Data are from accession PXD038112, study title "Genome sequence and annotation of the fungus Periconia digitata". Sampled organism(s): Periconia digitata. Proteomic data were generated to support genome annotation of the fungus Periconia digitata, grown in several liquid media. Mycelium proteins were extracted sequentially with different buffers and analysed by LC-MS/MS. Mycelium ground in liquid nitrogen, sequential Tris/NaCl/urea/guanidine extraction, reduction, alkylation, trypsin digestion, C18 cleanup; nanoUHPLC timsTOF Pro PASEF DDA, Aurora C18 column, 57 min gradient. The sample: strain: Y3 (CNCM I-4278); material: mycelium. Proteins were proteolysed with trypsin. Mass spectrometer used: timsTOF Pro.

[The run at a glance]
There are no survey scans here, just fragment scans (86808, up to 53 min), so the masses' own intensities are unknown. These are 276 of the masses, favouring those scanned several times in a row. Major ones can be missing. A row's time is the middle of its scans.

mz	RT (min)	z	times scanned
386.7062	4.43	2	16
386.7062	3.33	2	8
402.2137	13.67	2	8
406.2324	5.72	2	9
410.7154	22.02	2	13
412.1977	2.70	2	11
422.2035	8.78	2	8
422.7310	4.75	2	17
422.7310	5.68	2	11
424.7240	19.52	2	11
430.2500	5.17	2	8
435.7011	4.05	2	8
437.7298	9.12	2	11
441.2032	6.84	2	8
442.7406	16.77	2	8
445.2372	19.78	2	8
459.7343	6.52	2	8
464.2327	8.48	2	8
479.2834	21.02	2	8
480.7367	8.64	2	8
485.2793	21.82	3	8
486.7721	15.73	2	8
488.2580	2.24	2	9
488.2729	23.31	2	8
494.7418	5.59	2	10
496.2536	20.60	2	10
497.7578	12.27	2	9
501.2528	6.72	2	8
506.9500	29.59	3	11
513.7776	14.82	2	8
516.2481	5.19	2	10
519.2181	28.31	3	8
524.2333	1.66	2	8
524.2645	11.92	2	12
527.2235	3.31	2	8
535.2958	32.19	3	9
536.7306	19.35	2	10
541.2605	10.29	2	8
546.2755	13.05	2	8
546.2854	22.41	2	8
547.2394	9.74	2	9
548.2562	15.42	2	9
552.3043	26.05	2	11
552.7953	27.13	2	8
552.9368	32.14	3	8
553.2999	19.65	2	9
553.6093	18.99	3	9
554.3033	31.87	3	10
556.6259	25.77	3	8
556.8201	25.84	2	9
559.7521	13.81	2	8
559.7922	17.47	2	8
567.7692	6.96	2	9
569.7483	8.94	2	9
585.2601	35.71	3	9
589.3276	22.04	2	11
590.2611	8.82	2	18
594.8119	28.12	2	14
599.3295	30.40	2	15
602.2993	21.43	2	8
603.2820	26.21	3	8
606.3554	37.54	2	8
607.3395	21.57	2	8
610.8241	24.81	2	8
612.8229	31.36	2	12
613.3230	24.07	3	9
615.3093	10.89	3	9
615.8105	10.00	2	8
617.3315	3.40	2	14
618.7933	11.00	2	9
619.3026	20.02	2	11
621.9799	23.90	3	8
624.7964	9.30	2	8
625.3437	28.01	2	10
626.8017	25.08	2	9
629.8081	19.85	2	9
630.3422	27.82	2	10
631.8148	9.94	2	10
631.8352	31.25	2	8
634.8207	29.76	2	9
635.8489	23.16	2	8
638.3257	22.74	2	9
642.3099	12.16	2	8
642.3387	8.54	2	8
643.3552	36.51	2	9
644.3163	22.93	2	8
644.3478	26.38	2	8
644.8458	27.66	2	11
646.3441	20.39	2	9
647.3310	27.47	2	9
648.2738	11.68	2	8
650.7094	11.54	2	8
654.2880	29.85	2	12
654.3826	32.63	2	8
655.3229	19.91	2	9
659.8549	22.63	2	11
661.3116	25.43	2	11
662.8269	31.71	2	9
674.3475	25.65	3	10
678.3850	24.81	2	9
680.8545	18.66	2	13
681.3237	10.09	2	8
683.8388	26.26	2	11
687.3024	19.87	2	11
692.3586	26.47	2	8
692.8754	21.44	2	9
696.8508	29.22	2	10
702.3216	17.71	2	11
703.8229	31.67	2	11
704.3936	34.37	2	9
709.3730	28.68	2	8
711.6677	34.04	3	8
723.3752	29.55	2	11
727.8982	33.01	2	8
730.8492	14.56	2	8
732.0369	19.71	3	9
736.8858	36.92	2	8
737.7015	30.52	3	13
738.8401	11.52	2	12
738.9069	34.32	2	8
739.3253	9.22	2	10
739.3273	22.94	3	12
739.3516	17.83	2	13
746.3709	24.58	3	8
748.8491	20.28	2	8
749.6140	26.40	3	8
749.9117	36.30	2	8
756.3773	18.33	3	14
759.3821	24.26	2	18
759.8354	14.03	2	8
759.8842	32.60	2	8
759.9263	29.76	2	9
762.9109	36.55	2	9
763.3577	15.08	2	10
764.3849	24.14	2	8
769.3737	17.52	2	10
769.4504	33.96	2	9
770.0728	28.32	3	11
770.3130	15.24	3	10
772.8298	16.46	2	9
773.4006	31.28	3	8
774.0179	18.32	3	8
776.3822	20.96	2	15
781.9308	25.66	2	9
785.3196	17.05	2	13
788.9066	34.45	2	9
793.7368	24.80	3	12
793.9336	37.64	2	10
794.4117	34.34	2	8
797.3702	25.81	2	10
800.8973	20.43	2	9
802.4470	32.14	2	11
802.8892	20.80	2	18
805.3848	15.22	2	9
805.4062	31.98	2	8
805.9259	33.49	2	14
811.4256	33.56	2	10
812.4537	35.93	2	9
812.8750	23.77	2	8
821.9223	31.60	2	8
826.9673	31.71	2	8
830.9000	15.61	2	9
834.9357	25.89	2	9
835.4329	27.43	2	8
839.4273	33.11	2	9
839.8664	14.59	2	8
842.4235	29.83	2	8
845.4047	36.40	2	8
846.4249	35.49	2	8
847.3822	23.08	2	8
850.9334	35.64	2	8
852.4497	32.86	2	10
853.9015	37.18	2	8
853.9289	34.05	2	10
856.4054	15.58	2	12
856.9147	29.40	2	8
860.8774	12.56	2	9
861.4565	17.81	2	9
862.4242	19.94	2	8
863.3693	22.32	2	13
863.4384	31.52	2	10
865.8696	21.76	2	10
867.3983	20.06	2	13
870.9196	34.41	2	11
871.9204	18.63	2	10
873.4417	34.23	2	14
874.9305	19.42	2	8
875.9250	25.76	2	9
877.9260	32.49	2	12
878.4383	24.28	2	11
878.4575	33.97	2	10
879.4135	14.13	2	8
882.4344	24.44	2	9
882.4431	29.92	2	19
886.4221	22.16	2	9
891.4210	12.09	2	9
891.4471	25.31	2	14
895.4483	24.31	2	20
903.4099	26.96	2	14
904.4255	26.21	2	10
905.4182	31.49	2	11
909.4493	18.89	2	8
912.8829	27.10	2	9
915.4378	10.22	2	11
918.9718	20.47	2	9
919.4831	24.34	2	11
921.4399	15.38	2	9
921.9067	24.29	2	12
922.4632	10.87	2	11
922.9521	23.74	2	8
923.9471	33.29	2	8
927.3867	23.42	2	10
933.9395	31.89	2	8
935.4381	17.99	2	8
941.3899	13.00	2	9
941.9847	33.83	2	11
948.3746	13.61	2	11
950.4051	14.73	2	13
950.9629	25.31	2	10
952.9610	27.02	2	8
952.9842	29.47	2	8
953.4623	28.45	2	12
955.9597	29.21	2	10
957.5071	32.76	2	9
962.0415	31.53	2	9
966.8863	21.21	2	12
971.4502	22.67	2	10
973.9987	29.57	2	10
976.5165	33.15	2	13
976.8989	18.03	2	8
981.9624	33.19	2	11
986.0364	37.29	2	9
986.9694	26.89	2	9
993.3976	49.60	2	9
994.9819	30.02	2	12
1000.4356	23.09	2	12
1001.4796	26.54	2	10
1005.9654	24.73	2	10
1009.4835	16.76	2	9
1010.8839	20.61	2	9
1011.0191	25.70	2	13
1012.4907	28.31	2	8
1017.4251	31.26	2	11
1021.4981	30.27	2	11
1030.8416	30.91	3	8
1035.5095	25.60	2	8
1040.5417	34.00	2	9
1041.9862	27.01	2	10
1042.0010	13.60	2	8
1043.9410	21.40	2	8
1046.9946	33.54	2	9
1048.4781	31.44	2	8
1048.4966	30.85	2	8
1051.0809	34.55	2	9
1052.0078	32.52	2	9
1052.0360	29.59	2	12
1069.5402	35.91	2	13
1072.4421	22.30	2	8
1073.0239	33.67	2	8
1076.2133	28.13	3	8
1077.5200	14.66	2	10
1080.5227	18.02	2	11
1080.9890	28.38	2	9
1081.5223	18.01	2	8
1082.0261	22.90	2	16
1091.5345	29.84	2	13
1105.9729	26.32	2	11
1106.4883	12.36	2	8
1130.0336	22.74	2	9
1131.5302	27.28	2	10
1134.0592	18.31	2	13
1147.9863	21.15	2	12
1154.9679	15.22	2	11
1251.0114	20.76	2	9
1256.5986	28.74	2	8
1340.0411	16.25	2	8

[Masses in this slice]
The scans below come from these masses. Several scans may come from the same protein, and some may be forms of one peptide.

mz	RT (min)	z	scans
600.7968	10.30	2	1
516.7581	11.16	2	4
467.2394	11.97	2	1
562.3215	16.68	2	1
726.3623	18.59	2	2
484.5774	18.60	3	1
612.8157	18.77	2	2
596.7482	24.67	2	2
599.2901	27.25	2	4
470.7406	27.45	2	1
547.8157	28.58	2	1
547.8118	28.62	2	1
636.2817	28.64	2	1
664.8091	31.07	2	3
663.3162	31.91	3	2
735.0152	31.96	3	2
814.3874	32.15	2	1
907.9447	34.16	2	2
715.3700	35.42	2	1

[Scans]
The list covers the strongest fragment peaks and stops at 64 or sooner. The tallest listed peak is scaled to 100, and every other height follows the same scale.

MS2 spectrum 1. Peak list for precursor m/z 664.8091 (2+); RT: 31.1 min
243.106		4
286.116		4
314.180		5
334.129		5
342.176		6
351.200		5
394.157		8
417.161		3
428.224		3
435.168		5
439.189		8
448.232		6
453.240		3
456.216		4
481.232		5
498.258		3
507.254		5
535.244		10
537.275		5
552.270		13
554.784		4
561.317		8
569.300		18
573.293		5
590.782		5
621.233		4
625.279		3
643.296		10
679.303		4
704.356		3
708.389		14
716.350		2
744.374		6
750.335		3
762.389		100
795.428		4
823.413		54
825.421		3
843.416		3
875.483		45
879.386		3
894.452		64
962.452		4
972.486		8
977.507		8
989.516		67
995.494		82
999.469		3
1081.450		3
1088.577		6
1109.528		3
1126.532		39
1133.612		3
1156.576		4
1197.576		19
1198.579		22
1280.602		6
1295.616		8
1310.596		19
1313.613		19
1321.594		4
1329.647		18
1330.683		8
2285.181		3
Leading candidate: MAMTADFLAETK, high, 99%
Annotation: 334.129 = b3; 417.161 = b4-H2O; 435.168 = b4; 448.232 = y4; 498.258 = y9(2+); 561.317 = y5; 590.782 = y11-NH3(2+); 621.233 = b6; 708.389 = y6; 823.413 = y7; 894.452 = y8; 977.507 = y9-H2O; 995.494 = y9; 1081.450 = b10; 1109.528 = y10-NH3; 1126.532 = y10; 1197.576 = y11; 1198.579 = y11+i

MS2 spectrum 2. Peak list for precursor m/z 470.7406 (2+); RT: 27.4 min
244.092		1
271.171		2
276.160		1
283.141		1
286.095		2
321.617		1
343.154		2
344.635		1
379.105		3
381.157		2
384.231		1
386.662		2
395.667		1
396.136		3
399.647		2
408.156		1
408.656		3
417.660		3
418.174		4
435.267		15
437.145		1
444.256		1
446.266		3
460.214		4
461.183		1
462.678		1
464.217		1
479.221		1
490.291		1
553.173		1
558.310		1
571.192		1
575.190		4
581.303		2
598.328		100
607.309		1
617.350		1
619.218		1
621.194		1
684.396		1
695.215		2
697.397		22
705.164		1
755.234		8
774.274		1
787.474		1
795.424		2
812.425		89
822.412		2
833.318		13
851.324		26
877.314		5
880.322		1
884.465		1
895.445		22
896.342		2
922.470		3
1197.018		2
Leading candidate: GADVYFLR, high, 98%
Annotation: 244.092 = b3; 271.171 = y2-NH3; 343.154 = b4; 435.267 = y3; 581.303 = y4-NH3; 598.328 = y4; 697.397 = y5; 812.425 = y6

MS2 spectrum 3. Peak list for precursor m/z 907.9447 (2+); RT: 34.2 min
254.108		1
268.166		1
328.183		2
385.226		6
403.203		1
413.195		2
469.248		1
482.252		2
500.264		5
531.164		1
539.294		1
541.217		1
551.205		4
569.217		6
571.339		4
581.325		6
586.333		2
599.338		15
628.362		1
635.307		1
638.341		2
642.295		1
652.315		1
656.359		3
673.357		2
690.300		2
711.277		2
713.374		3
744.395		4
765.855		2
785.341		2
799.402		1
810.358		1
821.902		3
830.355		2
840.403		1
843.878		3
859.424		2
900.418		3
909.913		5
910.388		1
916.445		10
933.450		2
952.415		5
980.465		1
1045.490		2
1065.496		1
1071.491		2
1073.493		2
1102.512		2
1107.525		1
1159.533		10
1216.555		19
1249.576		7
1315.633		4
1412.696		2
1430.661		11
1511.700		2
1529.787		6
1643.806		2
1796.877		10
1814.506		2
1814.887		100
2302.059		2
Leading candidate: ATIVDVGGGEGDASFALVH, high, 99%
Annotation: 268.166 = b3-H2O; 328.183 = IVD internal; 482.252 = b5-H2O; 500.264 = b5; 571.339 = a6; 581.325 = b6-H2O; 586.333 = y5; 599.338 = b6; 628.362 = a7; 638.341 = b7-H2O; 656.359 = b7; 673.357 = y6; 713.374 = b8; 744.395 = y7; 821.902 = y17(2+); 859.424 = y8; 916.445 = y9; 1045.490 = y10; 1071.491 = b12; 1102.512 = y11; 1159.533 = y12; 1216.555 = y13; 1315.633 = y14; 1430.661 = y15; 1511.700 = y16-H2O; 1814.887 = parent

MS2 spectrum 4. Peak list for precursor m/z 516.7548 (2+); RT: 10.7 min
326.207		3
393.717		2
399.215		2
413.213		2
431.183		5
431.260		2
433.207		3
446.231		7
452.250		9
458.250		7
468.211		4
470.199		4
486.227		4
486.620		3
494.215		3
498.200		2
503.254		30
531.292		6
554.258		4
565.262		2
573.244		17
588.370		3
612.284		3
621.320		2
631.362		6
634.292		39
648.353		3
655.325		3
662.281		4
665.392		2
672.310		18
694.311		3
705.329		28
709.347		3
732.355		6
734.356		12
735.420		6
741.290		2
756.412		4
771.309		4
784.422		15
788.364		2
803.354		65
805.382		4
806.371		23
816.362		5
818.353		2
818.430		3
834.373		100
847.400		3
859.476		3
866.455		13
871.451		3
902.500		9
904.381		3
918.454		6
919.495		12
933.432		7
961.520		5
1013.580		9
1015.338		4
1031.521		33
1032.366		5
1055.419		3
Leading candidate: VVEAMGPSSR, high, 99%
Annotation: 399.215 = b4; 446.231 = y4; 486.227 = y5-NH3; 503.254 = y5; 634.292 = y6; 705.329 = y7; 816.362 = y8-H2O; 834.373 = y8; 933.432 = y9

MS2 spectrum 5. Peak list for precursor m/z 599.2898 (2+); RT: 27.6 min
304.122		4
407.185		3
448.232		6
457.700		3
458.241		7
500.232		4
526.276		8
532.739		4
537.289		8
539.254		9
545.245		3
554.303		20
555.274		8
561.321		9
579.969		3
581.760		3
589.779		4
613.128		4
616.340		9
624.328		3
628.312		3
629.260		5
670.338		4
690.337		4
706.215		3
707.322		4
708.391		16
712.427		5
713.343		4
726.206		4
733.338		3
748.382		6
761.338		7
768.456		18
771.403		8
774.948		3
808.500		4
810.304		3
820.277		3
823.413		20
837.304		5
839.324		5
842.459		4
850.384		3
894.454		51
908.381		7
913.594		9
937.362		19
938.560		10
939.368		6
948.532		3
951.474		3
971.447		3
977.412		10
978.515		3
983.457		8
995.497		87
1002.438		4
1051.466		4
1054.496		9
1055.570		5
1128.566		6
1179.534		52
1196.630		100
Relative to scan 1, this peptide measures about 131.04 Da lighter. Recurring here: that scan's y4, y5, y6, y7, y8 and y9.
Leading candidate: AMTADFLAETK, high, 99%
Annotation: 448.232 = y4; 561.321 = y5; 708.391 = y6; 823.413 = y7; 894.454 = y8; 995.497 = y9; 1051.466 = b10

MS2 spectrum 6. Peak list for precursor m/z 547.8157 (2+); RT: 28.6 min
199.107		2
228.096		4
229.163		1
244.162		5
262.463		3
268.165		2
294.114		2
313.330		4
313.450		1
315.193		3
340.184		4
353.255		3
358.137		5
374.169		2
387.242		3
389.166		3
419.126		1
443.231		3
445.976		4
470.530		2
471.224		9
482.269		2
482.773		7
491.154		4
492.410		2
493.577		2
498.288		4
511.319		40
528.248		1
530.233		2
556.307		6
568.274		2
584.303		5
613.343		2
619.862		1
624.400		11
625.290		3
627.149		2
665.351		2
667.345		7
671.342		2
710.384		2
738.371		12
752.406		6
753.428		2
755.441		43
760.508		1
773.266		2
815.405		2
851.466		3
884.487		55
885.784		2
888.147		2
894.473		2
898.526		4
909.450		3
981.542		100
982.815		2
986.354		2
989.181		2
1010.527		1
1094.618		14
Leading candidate: IPEMIPVAPK, high, 99%
Annotation: 244.162 = y2; 268.165 = PVA internal; 340.184 = b3; 358.137 = PEM internal; 374.169 = EMI internal; 443.231 = a4; 471.224 = b4; 482.269 = y9-H2O(2+); 511.319 = y5; 568.274 = PEMIP internal; 584.303 = b5; 624.400 = y6; 667.345 = PEMIPV internal; 755.441 = y7; 851.466 = b8; 884.487 = y8; 981.542 = y9; 1094.618 = parent

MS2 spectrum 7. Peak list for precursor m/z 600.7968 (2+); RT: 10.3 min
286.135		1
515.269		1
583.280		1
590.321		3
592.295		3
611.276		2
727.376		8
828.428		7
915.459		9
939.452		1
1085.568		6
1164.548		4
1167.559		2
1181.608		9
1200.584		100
Leading candidate: DGLSTHSQLSR, high, 99%
Annotation: 286.135 = b3; 583.280 = a6; 590.321 = y5; 592.295 = parent-NH3(2+); 611.276 = b6; 727.376 = y6; 828.428 = y7; 915.459 = y8; 939.452 = b9; 1085.568 = y10; 1200.584 = parent

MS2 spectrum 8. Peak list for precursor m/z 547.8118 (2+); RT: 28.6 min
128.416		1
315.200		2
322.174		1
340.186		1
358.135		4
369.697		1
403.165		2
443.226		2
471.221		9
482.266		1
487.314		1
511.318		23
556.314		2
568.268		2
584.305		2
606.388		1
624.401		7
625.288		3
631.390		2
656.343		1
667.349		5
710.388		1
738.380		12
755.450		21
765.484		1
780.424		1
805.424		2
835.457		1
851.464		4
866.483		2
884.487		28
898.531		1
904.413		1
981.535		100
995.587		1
The same precursor as scan 6 and at about the same time. The peaks in common include that scan's b4, b5, b8, y5, y6, y7, y8 and y9.
Leading candidate: IPEMIPVAPK, high, 99%
Annotation: 315.200 = y3; 322.174 = b3-H2O; 340.186 = b3; 443.226 = a4; 471.221 = b4; 482.266 = y9-H2O(2+); 511.318 = y5; 556.314 = a5; 584.305 = b5; 624.401 = y6; 755.450 = y7; 780.424 = b7; 851.464 = b8; 866.483 = y8-H2O; 884.487 = y8; 981.535 = y9

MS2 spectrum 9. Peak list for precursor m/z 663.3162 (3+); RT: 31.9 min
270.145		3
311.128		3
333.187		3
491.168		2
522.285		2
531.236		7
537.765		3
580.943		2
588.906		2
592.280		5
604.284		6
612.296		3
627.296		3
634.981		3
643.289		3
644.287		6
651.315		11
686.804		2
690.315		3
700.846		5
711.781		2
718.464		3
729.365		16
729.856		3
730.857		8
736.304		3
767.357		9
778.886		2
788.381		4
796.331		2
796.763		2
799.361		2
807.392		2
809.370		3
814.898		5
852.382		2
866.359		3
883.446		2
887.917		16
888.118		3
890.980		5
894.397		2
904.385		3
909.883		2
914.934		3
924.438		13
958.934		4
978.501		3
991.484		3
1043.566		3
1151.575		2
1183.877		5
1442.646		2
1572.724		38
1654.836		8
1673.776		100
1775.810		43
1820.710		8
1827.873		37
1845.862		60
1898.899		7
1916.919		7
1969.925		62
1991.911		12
Leading candidate: AAATTDGGVEHLVNGFDWK, high, 99%
Annotation: 333.187 = y2; 531.236 = b6; 592.280 = y16(3+); 700.846 = y12(2+); 729.365 = y13(2+); 887.917 = y16(2+); 914.934 = y17-NH3(2+); 978.501 = y8; 1572.724 = y14; 1673.776 = y15; 1827.873 = y17-H2O; 1845.862 = y17; 1898.899 = y18-H2O; 1916.919 = y18

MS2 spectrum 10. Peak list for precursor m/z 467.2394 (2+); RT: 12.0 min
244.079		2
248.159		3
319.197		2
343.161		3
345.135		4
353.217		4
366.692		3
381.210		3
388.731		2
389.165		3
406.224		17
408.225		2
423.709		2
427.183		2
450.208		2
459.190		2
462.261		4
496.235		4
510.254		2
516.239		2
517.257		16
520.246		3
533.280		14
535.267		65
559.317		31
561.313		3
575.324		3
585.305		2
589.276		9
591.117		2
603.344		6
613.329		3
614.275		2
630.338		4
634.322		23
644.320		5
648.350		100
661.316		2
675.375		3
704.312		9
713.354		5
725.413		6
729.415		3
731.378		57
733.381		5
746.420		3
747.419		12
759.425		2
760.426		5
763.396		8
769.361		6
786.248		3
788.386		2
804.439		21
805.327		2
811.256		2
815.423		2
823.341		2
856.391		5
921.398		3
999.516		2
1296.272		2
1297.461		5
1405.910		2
Leading candidate: EGVLESATK, high, 99%
Annotation: 248.159 = y2; 319.197 = y3; 381.210 = b4-H2O; 389.165 = ESAT internal; 406.224 = y4; 510.254 = b5-H2O; 517.257 = y5-H2O; 535.267 = y5; 630.338 = y6-H2O; 648.350 = y6; 729.415 = y7-H2O; 747.419 = y7; 769.361 = b8-H2O; 804.439 = y8

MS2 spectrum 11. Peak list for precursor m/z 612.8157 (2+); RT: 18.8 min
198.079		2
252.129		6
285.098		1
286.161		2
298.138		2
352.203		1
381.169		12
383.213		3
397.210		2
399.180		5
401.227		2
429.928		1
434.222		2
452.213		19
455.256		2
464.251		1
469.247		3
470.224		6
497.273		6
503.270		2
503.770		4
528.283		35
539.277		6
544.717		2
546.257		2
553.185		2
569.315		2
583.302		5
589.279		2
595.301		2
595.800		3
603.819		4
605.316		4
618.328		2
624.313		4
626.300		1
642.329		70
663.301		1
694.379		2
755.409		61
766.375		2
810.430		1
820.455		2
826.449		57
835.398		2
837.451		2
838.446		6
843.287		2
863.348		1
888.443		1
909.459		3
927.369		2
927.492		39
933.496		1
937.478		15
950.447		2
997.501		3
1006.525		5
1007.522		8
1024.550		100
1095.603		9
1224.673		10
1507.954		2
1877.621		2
Leading candidate: [Acetyl]-SAPTAINPQQR, high, 99%
Annotation: 298.138 = b3; 381.169 = b4-H2O; 399.180 = b4; 452.213 = b5-H2O; 464.251 = y8(2+); 470.224 = b5; 503.770 = y9-H2O(2+); 528.283 = y4; 583.302 = b6; 603.819 = parent-H2O(2+); 642.329 = y5; 755.409 = y6; 826.449 = y7; 927.492 = y8; 1006.525 = y9-H2O; 1007.522 = y9-NH3; 1024.550 = y9; 1095.603 = y10

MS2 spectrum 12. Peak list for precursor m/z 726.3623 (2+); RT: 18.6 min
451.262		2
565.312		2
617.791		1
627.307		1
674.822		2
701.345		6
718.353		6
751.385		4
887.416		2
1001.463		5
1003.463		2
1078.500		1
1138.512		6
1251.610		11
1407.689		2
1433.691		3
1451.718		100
Leading candidate: TVLHNWPDDGAVK, high, 99%
Annotation: 451.262 = b4; 565.312 = b5; 617.791 = y11-NH3(2+); 701.345 = y7; 751.385 = b6; 887.416 = y8; 1001.463 = y9; 1078.500 = b9; 1138.512 = y10; 1251.610 = y11; 1451.718 = parent

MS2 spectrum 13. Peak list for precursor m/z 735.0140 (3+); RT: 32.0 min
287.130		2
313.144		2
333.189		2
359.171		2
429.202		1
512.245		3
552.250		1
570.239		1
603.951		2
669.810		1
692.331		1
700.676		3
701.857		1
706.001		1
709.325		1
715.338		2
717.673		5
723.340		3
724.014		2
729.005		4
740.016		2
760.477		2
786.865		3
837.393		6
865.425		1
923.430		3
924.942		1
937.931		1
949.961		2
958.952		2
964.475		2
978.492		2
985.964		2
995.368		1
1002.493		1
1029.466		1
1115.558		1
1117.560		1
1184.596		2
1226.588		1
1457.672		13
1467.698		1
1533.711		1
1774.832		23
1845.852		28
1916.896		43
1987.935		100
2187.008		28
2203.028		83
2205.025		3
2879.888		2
Compared with scan 9, the neutral mass is about 215.09 Da heavier. Recurring here: scan 9's y2, y8, y17 and y18.
Leading candidate: SQAAATTDGGVEHLVNGFDWK, high, 98%
Annotation: 287.130 = b3; 333.189 = y2; 429.202 = b5; 512.245 = b6-H2O; 669.810 = b14(2+); 692.331 = y12-NH3(2+); 706.001 = y20(3+); 729.005 = parent-H2O(3+); 786.865 = y14(2+); 837.393 = y15(2+); 865.425 = y7; 923.430 = y17(2+); 949.961 = y18-H2O(2+); 958.952 = y18(2+); 978.492 = y8; 985.964 = y19-NH3(2+); 1115.558 = y9; 1226.588 = y10-H2O; 1533.711 = b16-H2O; 1774.832 = y16; 1845.852 = y17; 1916.896 = y18; 1987.935 = y19; 2203.028 = parent

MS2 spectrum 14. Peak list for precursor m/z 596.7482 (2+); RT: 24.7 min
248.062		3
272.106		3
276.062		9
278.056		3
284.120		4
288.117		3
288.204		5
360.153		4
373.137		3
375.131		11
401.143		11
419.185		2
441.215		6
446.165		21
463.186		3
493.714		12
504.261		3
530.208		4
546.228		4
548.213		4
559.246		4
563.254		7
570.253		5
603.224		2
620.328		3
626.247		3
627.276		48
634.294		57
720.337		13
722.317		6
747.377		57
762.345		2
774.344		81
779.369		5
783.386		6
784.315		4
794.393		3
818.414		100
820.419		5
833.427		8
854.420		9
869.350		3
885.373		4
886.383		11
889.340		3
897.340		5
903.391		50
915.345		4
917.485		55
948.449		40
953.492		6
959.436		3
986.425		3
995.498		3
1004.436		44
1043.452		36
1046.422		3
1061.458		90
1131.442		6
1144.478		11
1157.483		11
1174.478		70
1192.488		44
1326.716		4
Leading candidate: MGTEFGEYMK, high, 99%
Annotation: 272.106 = b3-H2O; 288.117 = GTE internal; 401.143 = b4-H2O; 441.215 = y3; 493.714 = y8-H2O(2+); 548.213 = b5-H2O; 570.253 = y4; 627.276 = y5; 774.344 = y6; 885.373 = y7-H2O; 897.340 = b8-H2O; 903.391 = y7; 915.345 = b8; 986.425 = y8-H2O; 1004.436 = y8; 1043.452 = y9-H2O; 1061.458 = y9; 1192.488 = parent

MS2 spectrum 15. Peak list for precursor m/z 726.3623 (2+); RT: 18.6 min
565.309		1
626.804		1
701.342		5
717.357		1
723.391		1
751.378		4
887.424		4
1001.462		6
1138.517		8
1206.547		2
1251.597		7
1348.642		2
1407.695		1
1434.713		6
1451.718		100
Same precursor as scan 12 and at about the same time. Recurring here: that scan's b5, b6, y7, y8, y9, y10 and y11.
Leading candidate: TVLHNWPDDGAVK, high, 99%
Annotation: 565.309 = b5; 701.342 = y7; 717.357 = parent-H2O(2+); 723.391 = a6; 751.378 = b6; 887.424 = y8; 1001.462 = y9; 1138.517 = y10; 1206.547 = b11; 1251.597 = y11; 1451.718 = parent

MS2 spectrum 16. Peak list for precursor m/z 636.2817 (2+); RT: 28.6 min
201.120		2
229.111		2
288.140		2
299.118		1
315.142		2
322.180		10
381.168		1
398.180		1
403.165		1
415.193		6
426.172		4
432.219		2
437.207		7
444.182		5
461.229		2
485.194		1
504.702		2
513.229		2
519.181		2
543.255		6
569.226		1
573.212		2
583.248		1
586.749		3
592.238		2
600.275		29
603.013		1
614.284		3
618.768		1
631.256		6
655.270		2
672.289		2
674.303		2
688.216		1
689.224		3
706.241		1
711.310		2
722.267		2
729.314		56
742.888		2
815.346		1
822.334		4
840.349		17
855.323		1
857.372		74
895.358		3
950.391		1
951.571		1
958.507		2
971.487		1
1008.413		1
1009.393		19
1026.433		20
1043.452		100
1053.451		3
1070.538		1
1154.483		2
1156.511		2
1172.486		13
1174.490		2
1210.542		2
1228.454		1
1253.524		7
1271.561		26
Leading candidate: VEWQEYDFR, high, 99%
Annotation: 201.120 = a2; 315.142 = WQ internal; 322.180 = y2; 415.193 = b3; 426.172 = EWQ-H2O internal; 437.207 = y3; 444.182 = EWQ internal; 513.229 = y7-H2O(2+); 543.255 = b4; 583.248 = y4-NH3; 586.749 = y8(2+); 600.275 = y4; 655.270 = b5-NH3; 672.289 = b5; 711.310 = y5-H2O; 729.314 = y5; 840.349 = y6-NH3; 857.372 = y6; 950.391 = b7; 1026.433 = y7-NH3; 1043.452 = y7; 1154.483 = y8-H2O; 1172.486 = y8; 1271.561 = parent

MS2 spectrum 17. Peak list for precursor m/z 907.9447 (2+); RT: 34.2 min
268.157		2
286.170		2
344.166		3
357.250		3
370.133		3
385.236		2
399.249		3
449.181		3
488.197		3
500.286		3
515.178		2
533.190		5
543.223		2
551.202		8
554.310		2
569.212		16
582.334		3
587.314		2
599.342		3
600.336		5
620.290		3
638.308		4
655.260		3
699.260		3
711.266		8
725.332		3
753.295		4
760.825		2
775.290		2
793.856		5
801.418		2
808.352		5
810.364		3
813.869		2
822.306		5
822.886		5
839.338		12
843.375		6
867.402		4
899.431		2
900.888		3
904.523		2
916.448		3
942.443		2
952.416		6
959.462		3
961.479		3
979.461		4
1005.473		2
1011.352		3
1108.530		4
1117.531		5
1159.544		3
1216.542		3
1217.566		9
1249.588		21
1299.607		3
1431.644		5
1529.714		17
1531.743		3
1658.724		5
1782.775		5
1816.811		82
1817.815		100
Same precursor as scan 3 and at about the same time. Recurring here: that scan's b6, y9, y12 and y13.
Leading candidate: ATIVDVGGGEGDASFALVH, low, 55% / none of these, low, 45%
Annotation: 286.170 = b3; 357.250 = a4; 385.236 = b4; 599.342 = b6; 899.431 = b10; 916.448 = y9; 1159.544 = y12; 1216.542 = y13; 1529.714 = y16

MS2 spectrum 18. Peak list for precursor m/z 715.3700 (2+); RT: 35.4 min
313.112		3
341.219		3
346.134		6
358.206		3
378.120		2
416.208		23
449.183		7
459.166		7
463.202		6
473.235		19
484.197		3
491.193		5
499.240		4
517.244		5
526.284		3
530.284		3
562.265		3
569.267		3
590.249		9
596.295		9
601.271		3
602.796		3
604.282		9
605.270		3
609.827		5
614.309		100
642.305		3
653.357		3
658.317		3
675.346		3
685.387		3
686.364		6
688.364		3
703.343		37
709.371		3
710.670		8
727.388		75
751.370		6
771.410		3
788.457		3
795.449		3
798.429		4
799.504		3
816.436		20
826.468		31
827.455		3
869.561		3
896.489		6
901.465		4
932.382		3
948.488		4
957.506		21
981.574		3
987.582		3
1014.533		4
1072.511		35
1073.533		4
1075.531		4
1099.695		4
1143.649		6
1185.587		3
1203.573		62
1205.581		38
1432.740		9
Leading candidate: IIMDMVLPTPGDK, high, 99%
Annotation: 416.208 = y4; 473.235 = b4; 596.295 = y6-H2O; 604.282 = b5; 614.309 = y6; 703.343 = b6; 727.388 = y7; 798.429 = b7-H2O; 816.436 = b7; 826.468 = y8; 957.506 = y9; 1014.533 = b9; 1185.587 = y11-H2O; 1203.573 = y11

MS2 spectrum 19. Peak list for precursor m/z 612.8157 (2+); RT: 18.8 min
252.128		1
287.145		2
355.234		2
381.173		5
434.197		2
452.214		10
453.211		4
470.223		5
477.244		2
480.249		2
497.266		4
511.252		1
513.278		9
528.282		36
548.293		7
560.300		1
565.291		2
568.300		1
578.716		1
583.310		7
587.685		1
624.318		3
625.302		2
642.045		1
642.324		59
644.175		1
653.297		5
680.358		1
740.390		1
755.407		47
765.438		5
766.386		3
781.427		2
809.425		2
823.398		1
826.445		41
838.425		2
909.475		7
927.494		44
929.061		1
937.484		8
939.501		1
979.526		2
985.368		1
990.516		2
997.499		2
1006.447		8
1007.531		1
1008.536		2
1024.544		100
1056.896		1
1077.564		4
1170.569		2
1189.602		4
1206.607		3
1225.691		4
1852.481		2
Same precursor as scan 11 and at about the same time. Recurring here: that scan's b5, b6, y4, y5, y6, y7, y8 and y9.
Leading candidate: [Acetyl]-SAPTAINPQQR, high, 99%
Annotation: 381.173 = b4-H2O; 452.214 = b5-H2O; 470.223 = b5; 497.266 = PTAIN internal; 511.252 = y4-NH3; 528.282 = y4; 548.293 = y10(2+); 565.291 = b6-H2O; 583.310 = b6; 625.302 = y5-NH3; 642.324 = y5; 755.407 = y6; 809.425 = y7-NH3; 826.445 = y7; 909.475 = y8-H2O; 927.494 = y8; 1007.531 = y9-NH3; 1024.544 = y9; 1077.564 = y10-H2O

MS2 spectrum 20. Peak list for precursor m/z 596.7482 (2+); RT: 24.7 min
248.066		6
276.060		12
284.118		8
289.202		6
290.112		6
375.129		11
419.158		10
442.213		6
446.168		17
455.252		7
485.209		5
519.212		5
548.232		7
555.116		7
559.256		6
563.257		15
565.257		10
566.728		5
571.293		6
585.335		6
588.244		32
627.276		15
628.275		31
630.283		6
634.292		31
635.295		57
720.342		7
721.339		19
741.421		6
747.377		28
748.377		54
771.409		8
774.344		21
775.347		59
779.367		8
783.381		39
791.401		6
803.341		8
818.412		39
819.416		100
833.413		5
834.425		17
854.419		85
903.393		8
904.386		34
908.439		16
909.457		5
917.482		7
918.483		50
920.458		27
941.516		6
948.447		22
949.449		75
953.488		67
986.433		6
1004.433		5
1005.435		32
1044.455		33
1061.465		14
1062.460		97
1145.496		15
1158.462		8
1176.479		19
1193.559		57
The same precursor as scan 14 and at about the same time. Recurring here: that scan's y5, y6, y7, y8 and y9.
Leading candidate: MGTEFGEYMK, fairly high, 90%
Annotation: 290.112 = b3; 419.158 = b4; 588.244 = parent-NH3(2+); 627.276 = y5; 774.344 = y6; 903.393 = y7; 986.433 = y8-H2O; 1004.433 = y8; 1061.465 = y9

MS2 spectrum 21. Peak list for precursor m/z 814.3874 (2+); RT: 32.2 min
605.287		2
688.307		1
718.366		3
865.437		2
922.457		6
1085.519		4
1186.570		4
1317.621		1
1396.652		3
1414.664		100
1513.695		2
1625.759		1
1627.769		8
Leading candidate: NVPMTYGFIEATER, high, 99%
Annotation: 605.287 = y5; 688.307 = b6-H2O; 718.366 = y6; 865.437 = y7; 922.457 = y8; 1085.519 = y9; 1186.570 = y10; 1317.621 = y11; 1396.652 = y12-H2O; 1414.664 = y12; 1627.769 = parent

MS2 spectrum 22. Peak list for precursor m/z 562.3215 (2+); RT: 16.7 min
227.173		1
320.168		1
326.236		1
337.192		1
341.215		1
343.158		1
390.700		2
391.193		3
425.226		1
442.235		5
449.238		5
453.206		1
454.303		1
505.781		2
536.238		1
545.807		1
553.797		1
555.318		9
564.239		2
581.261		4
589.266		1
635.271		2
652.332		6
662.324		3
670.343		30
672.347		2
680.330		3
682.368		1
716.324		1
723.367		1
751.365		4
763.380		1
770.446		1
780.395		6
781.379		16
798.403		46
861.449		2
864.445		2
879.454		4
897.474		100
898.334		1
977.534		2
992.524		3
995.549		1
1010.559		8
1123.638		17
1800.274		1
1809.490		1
Leading candidate: LIVQDLSHAK, high, 99%
Annotation: 227.173 = b2; 326.236 = b3; 341.215 = IVQ internal; 343.158 = VQD internal; 390.700 = y7-H2O(2+); 391.193 = y7-NH3(2+); 442.235 = y4; 449.238 = y8(2+); 453.206 = DLSH internal; 454.303 = b4; 505.781 = y9(2+); 555.318 = y5; 652.332 = y6-H2O; 670.343 = y6; 780.395 = y7-H2O; 781.379 = y7-NH3; 798.403 = y7; 879.454 = y8-H2O; 897.474 = y8; 977.534 = b9; 992.524 = y9-H2O; 1010.559 = y9; 1123.638 = parent

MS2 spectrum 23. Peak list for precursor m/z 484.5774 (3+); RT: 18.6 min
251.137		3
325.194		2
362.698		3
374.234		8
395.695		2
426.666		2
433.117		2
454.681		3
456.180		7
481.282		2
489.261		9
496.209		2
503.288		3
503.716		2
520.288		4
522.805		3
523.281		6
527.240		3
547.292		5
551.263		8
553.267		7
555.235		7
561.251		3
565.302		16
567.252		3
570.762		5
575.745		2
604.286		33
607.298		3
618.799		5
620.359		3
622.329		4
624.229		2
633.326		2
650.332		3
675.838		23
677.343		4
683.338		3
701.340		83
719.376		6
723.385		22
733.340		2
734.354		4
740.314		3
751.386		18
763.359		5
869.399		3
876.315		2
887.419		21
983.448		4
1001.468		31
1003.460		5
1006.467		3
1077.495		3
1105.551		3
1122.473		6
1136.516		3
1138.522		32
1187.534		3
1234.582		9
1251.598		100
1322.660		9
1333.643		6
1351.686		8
Same neutral mass as scan 12, at another charge and at about the same time. The peaks in common include scan 12's b5, b6, y7, y8, y9, y10 and y11.
Leading candidate: TVLHNWPDDGAVK, high, 99%
Annotation: 374.234 = y4; 489.261 = y5; 547.292 = b5-H2O; 555.235 = PDDGAV internal; 561.251 = y10-NH3(2+); 565.302 = b5; 604.286 = y6; 675.838 = y12(2+); 683.338 = y7-H2O; 701.340 = y7; 723.385 = a6; 734.354 = b6-NH3; 751.386 = b6; 869.399 = y8-H2O; 887.419 = y8; 983.448 = y9-H2O; 1001.468 = y9; 1138.522 = y10; 1234.582 = y11-NH3; 1251.598 = y11; 1333.643 = y12-NH3

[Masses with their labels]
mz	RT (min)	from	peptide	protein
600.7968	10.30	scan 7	DGLSTHSQLSR	O-methyltransferase C-terminal domain-containing protein (A0A9W4UBK7)
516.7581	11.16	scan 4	VVEAMGPSSR	O-methyltransferase C-terminal domain-containing protein (A0A9W4UBK7)
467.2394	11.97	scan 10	EGVLESATK	O-methyltransferase C-terminal domain-containing protein (A0A9W4UBK7)
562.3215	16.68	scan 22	LIVQDLSHAK	O-methyltransferase C-terminal domain-containing protein (A0A9W4UBK7)
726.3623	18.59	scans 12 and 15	TVLHNWPDDGAVK	O-methyltransferase C-terminal domain-containing protein (A0A9W4UBK7)
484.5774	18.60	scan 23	TVLHNWPDDGAVK	O-methyltransferase C-terminal domain-containing protein (A0A9W4UBK7)
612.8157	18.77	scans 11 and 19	[Acetyl]-SAPTAINPQQR	O-methyltransferase C-terminal domain-containing protein (A0A9W4UBK7)
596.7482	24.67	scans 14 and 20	MGTEFGEYMK	O-methyltransferase C-terminal domain-containing protein (A0A9W4UBK7)
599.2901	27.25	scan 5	AMTADFLAETK	O-methyltransferase C-terminal domain-containing protein (A0A9W4UBK7)
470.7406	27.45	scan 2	GADVYFLR	O-methyltransferase C-terminal domain-containing protein (A0A9W4UBK7)
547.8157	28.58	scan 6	IPEMIPVAPK	O-methyltransferase C-terminal domain-containing protein (A0A9W4UBK7)
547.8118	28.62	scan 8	IPEMIPVAPK	O-methyltransferase C-terminal domain-containing protein (A0A9W4UBK7)
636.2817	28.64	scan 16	VEWQEYDFR	O-methyltransferase C-terminal domain-containing protein (A0A9W4UBK7)
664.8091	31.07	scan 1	MAMTADFLAETK	O-methyltransferase C-terminal domain-containing protein (A0A9W4UBK7)
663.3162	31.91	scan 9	AAATTDGGVEHLVNGFDWK	O-methyltransferase C-terminal domain-containing protein (A0A9W4UBK7)
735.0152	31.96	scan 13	SQAAATTDGGVEHLVNGFDWK	O-methyltransferase C-terminal domain-containing protein (A0A9W4UBK7)
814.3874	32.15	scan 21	NVPMTYGFIEATER	O-methyltransferase C-terminal domain-containing protein (A0A9W4UBK7)
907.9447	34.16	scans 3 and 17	ATIVDVGGGEGDASFALVH	O-methyltransferase C-terminal domain-containing protein (A0A9W4UBK7)
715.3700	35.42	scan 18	IIMDMVLPTPGDK	O-methyltransferase C-terminal domain-containing protein (A0A9W4UBK7)

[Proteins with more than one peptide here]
- Scans 1, 2, 3, 4, 5, 6, 7, 8, 9, 10, 11, 12, 13, 14, 15, 16, 18, 19, 20, 21, 22 and 23: 17 peptides of O-methyltransferase C-terminal domain-containing protein (PDIGIT_LOCUS4774, A0A9W4UBK7). These scans cover residues 2-21, 54-63, 87-109, 128-141, 173-203, 208-226, 233-242, 260-268, 275-295, 300-309 and 311-323 of its 384 residues. Scan 17 may belong here too.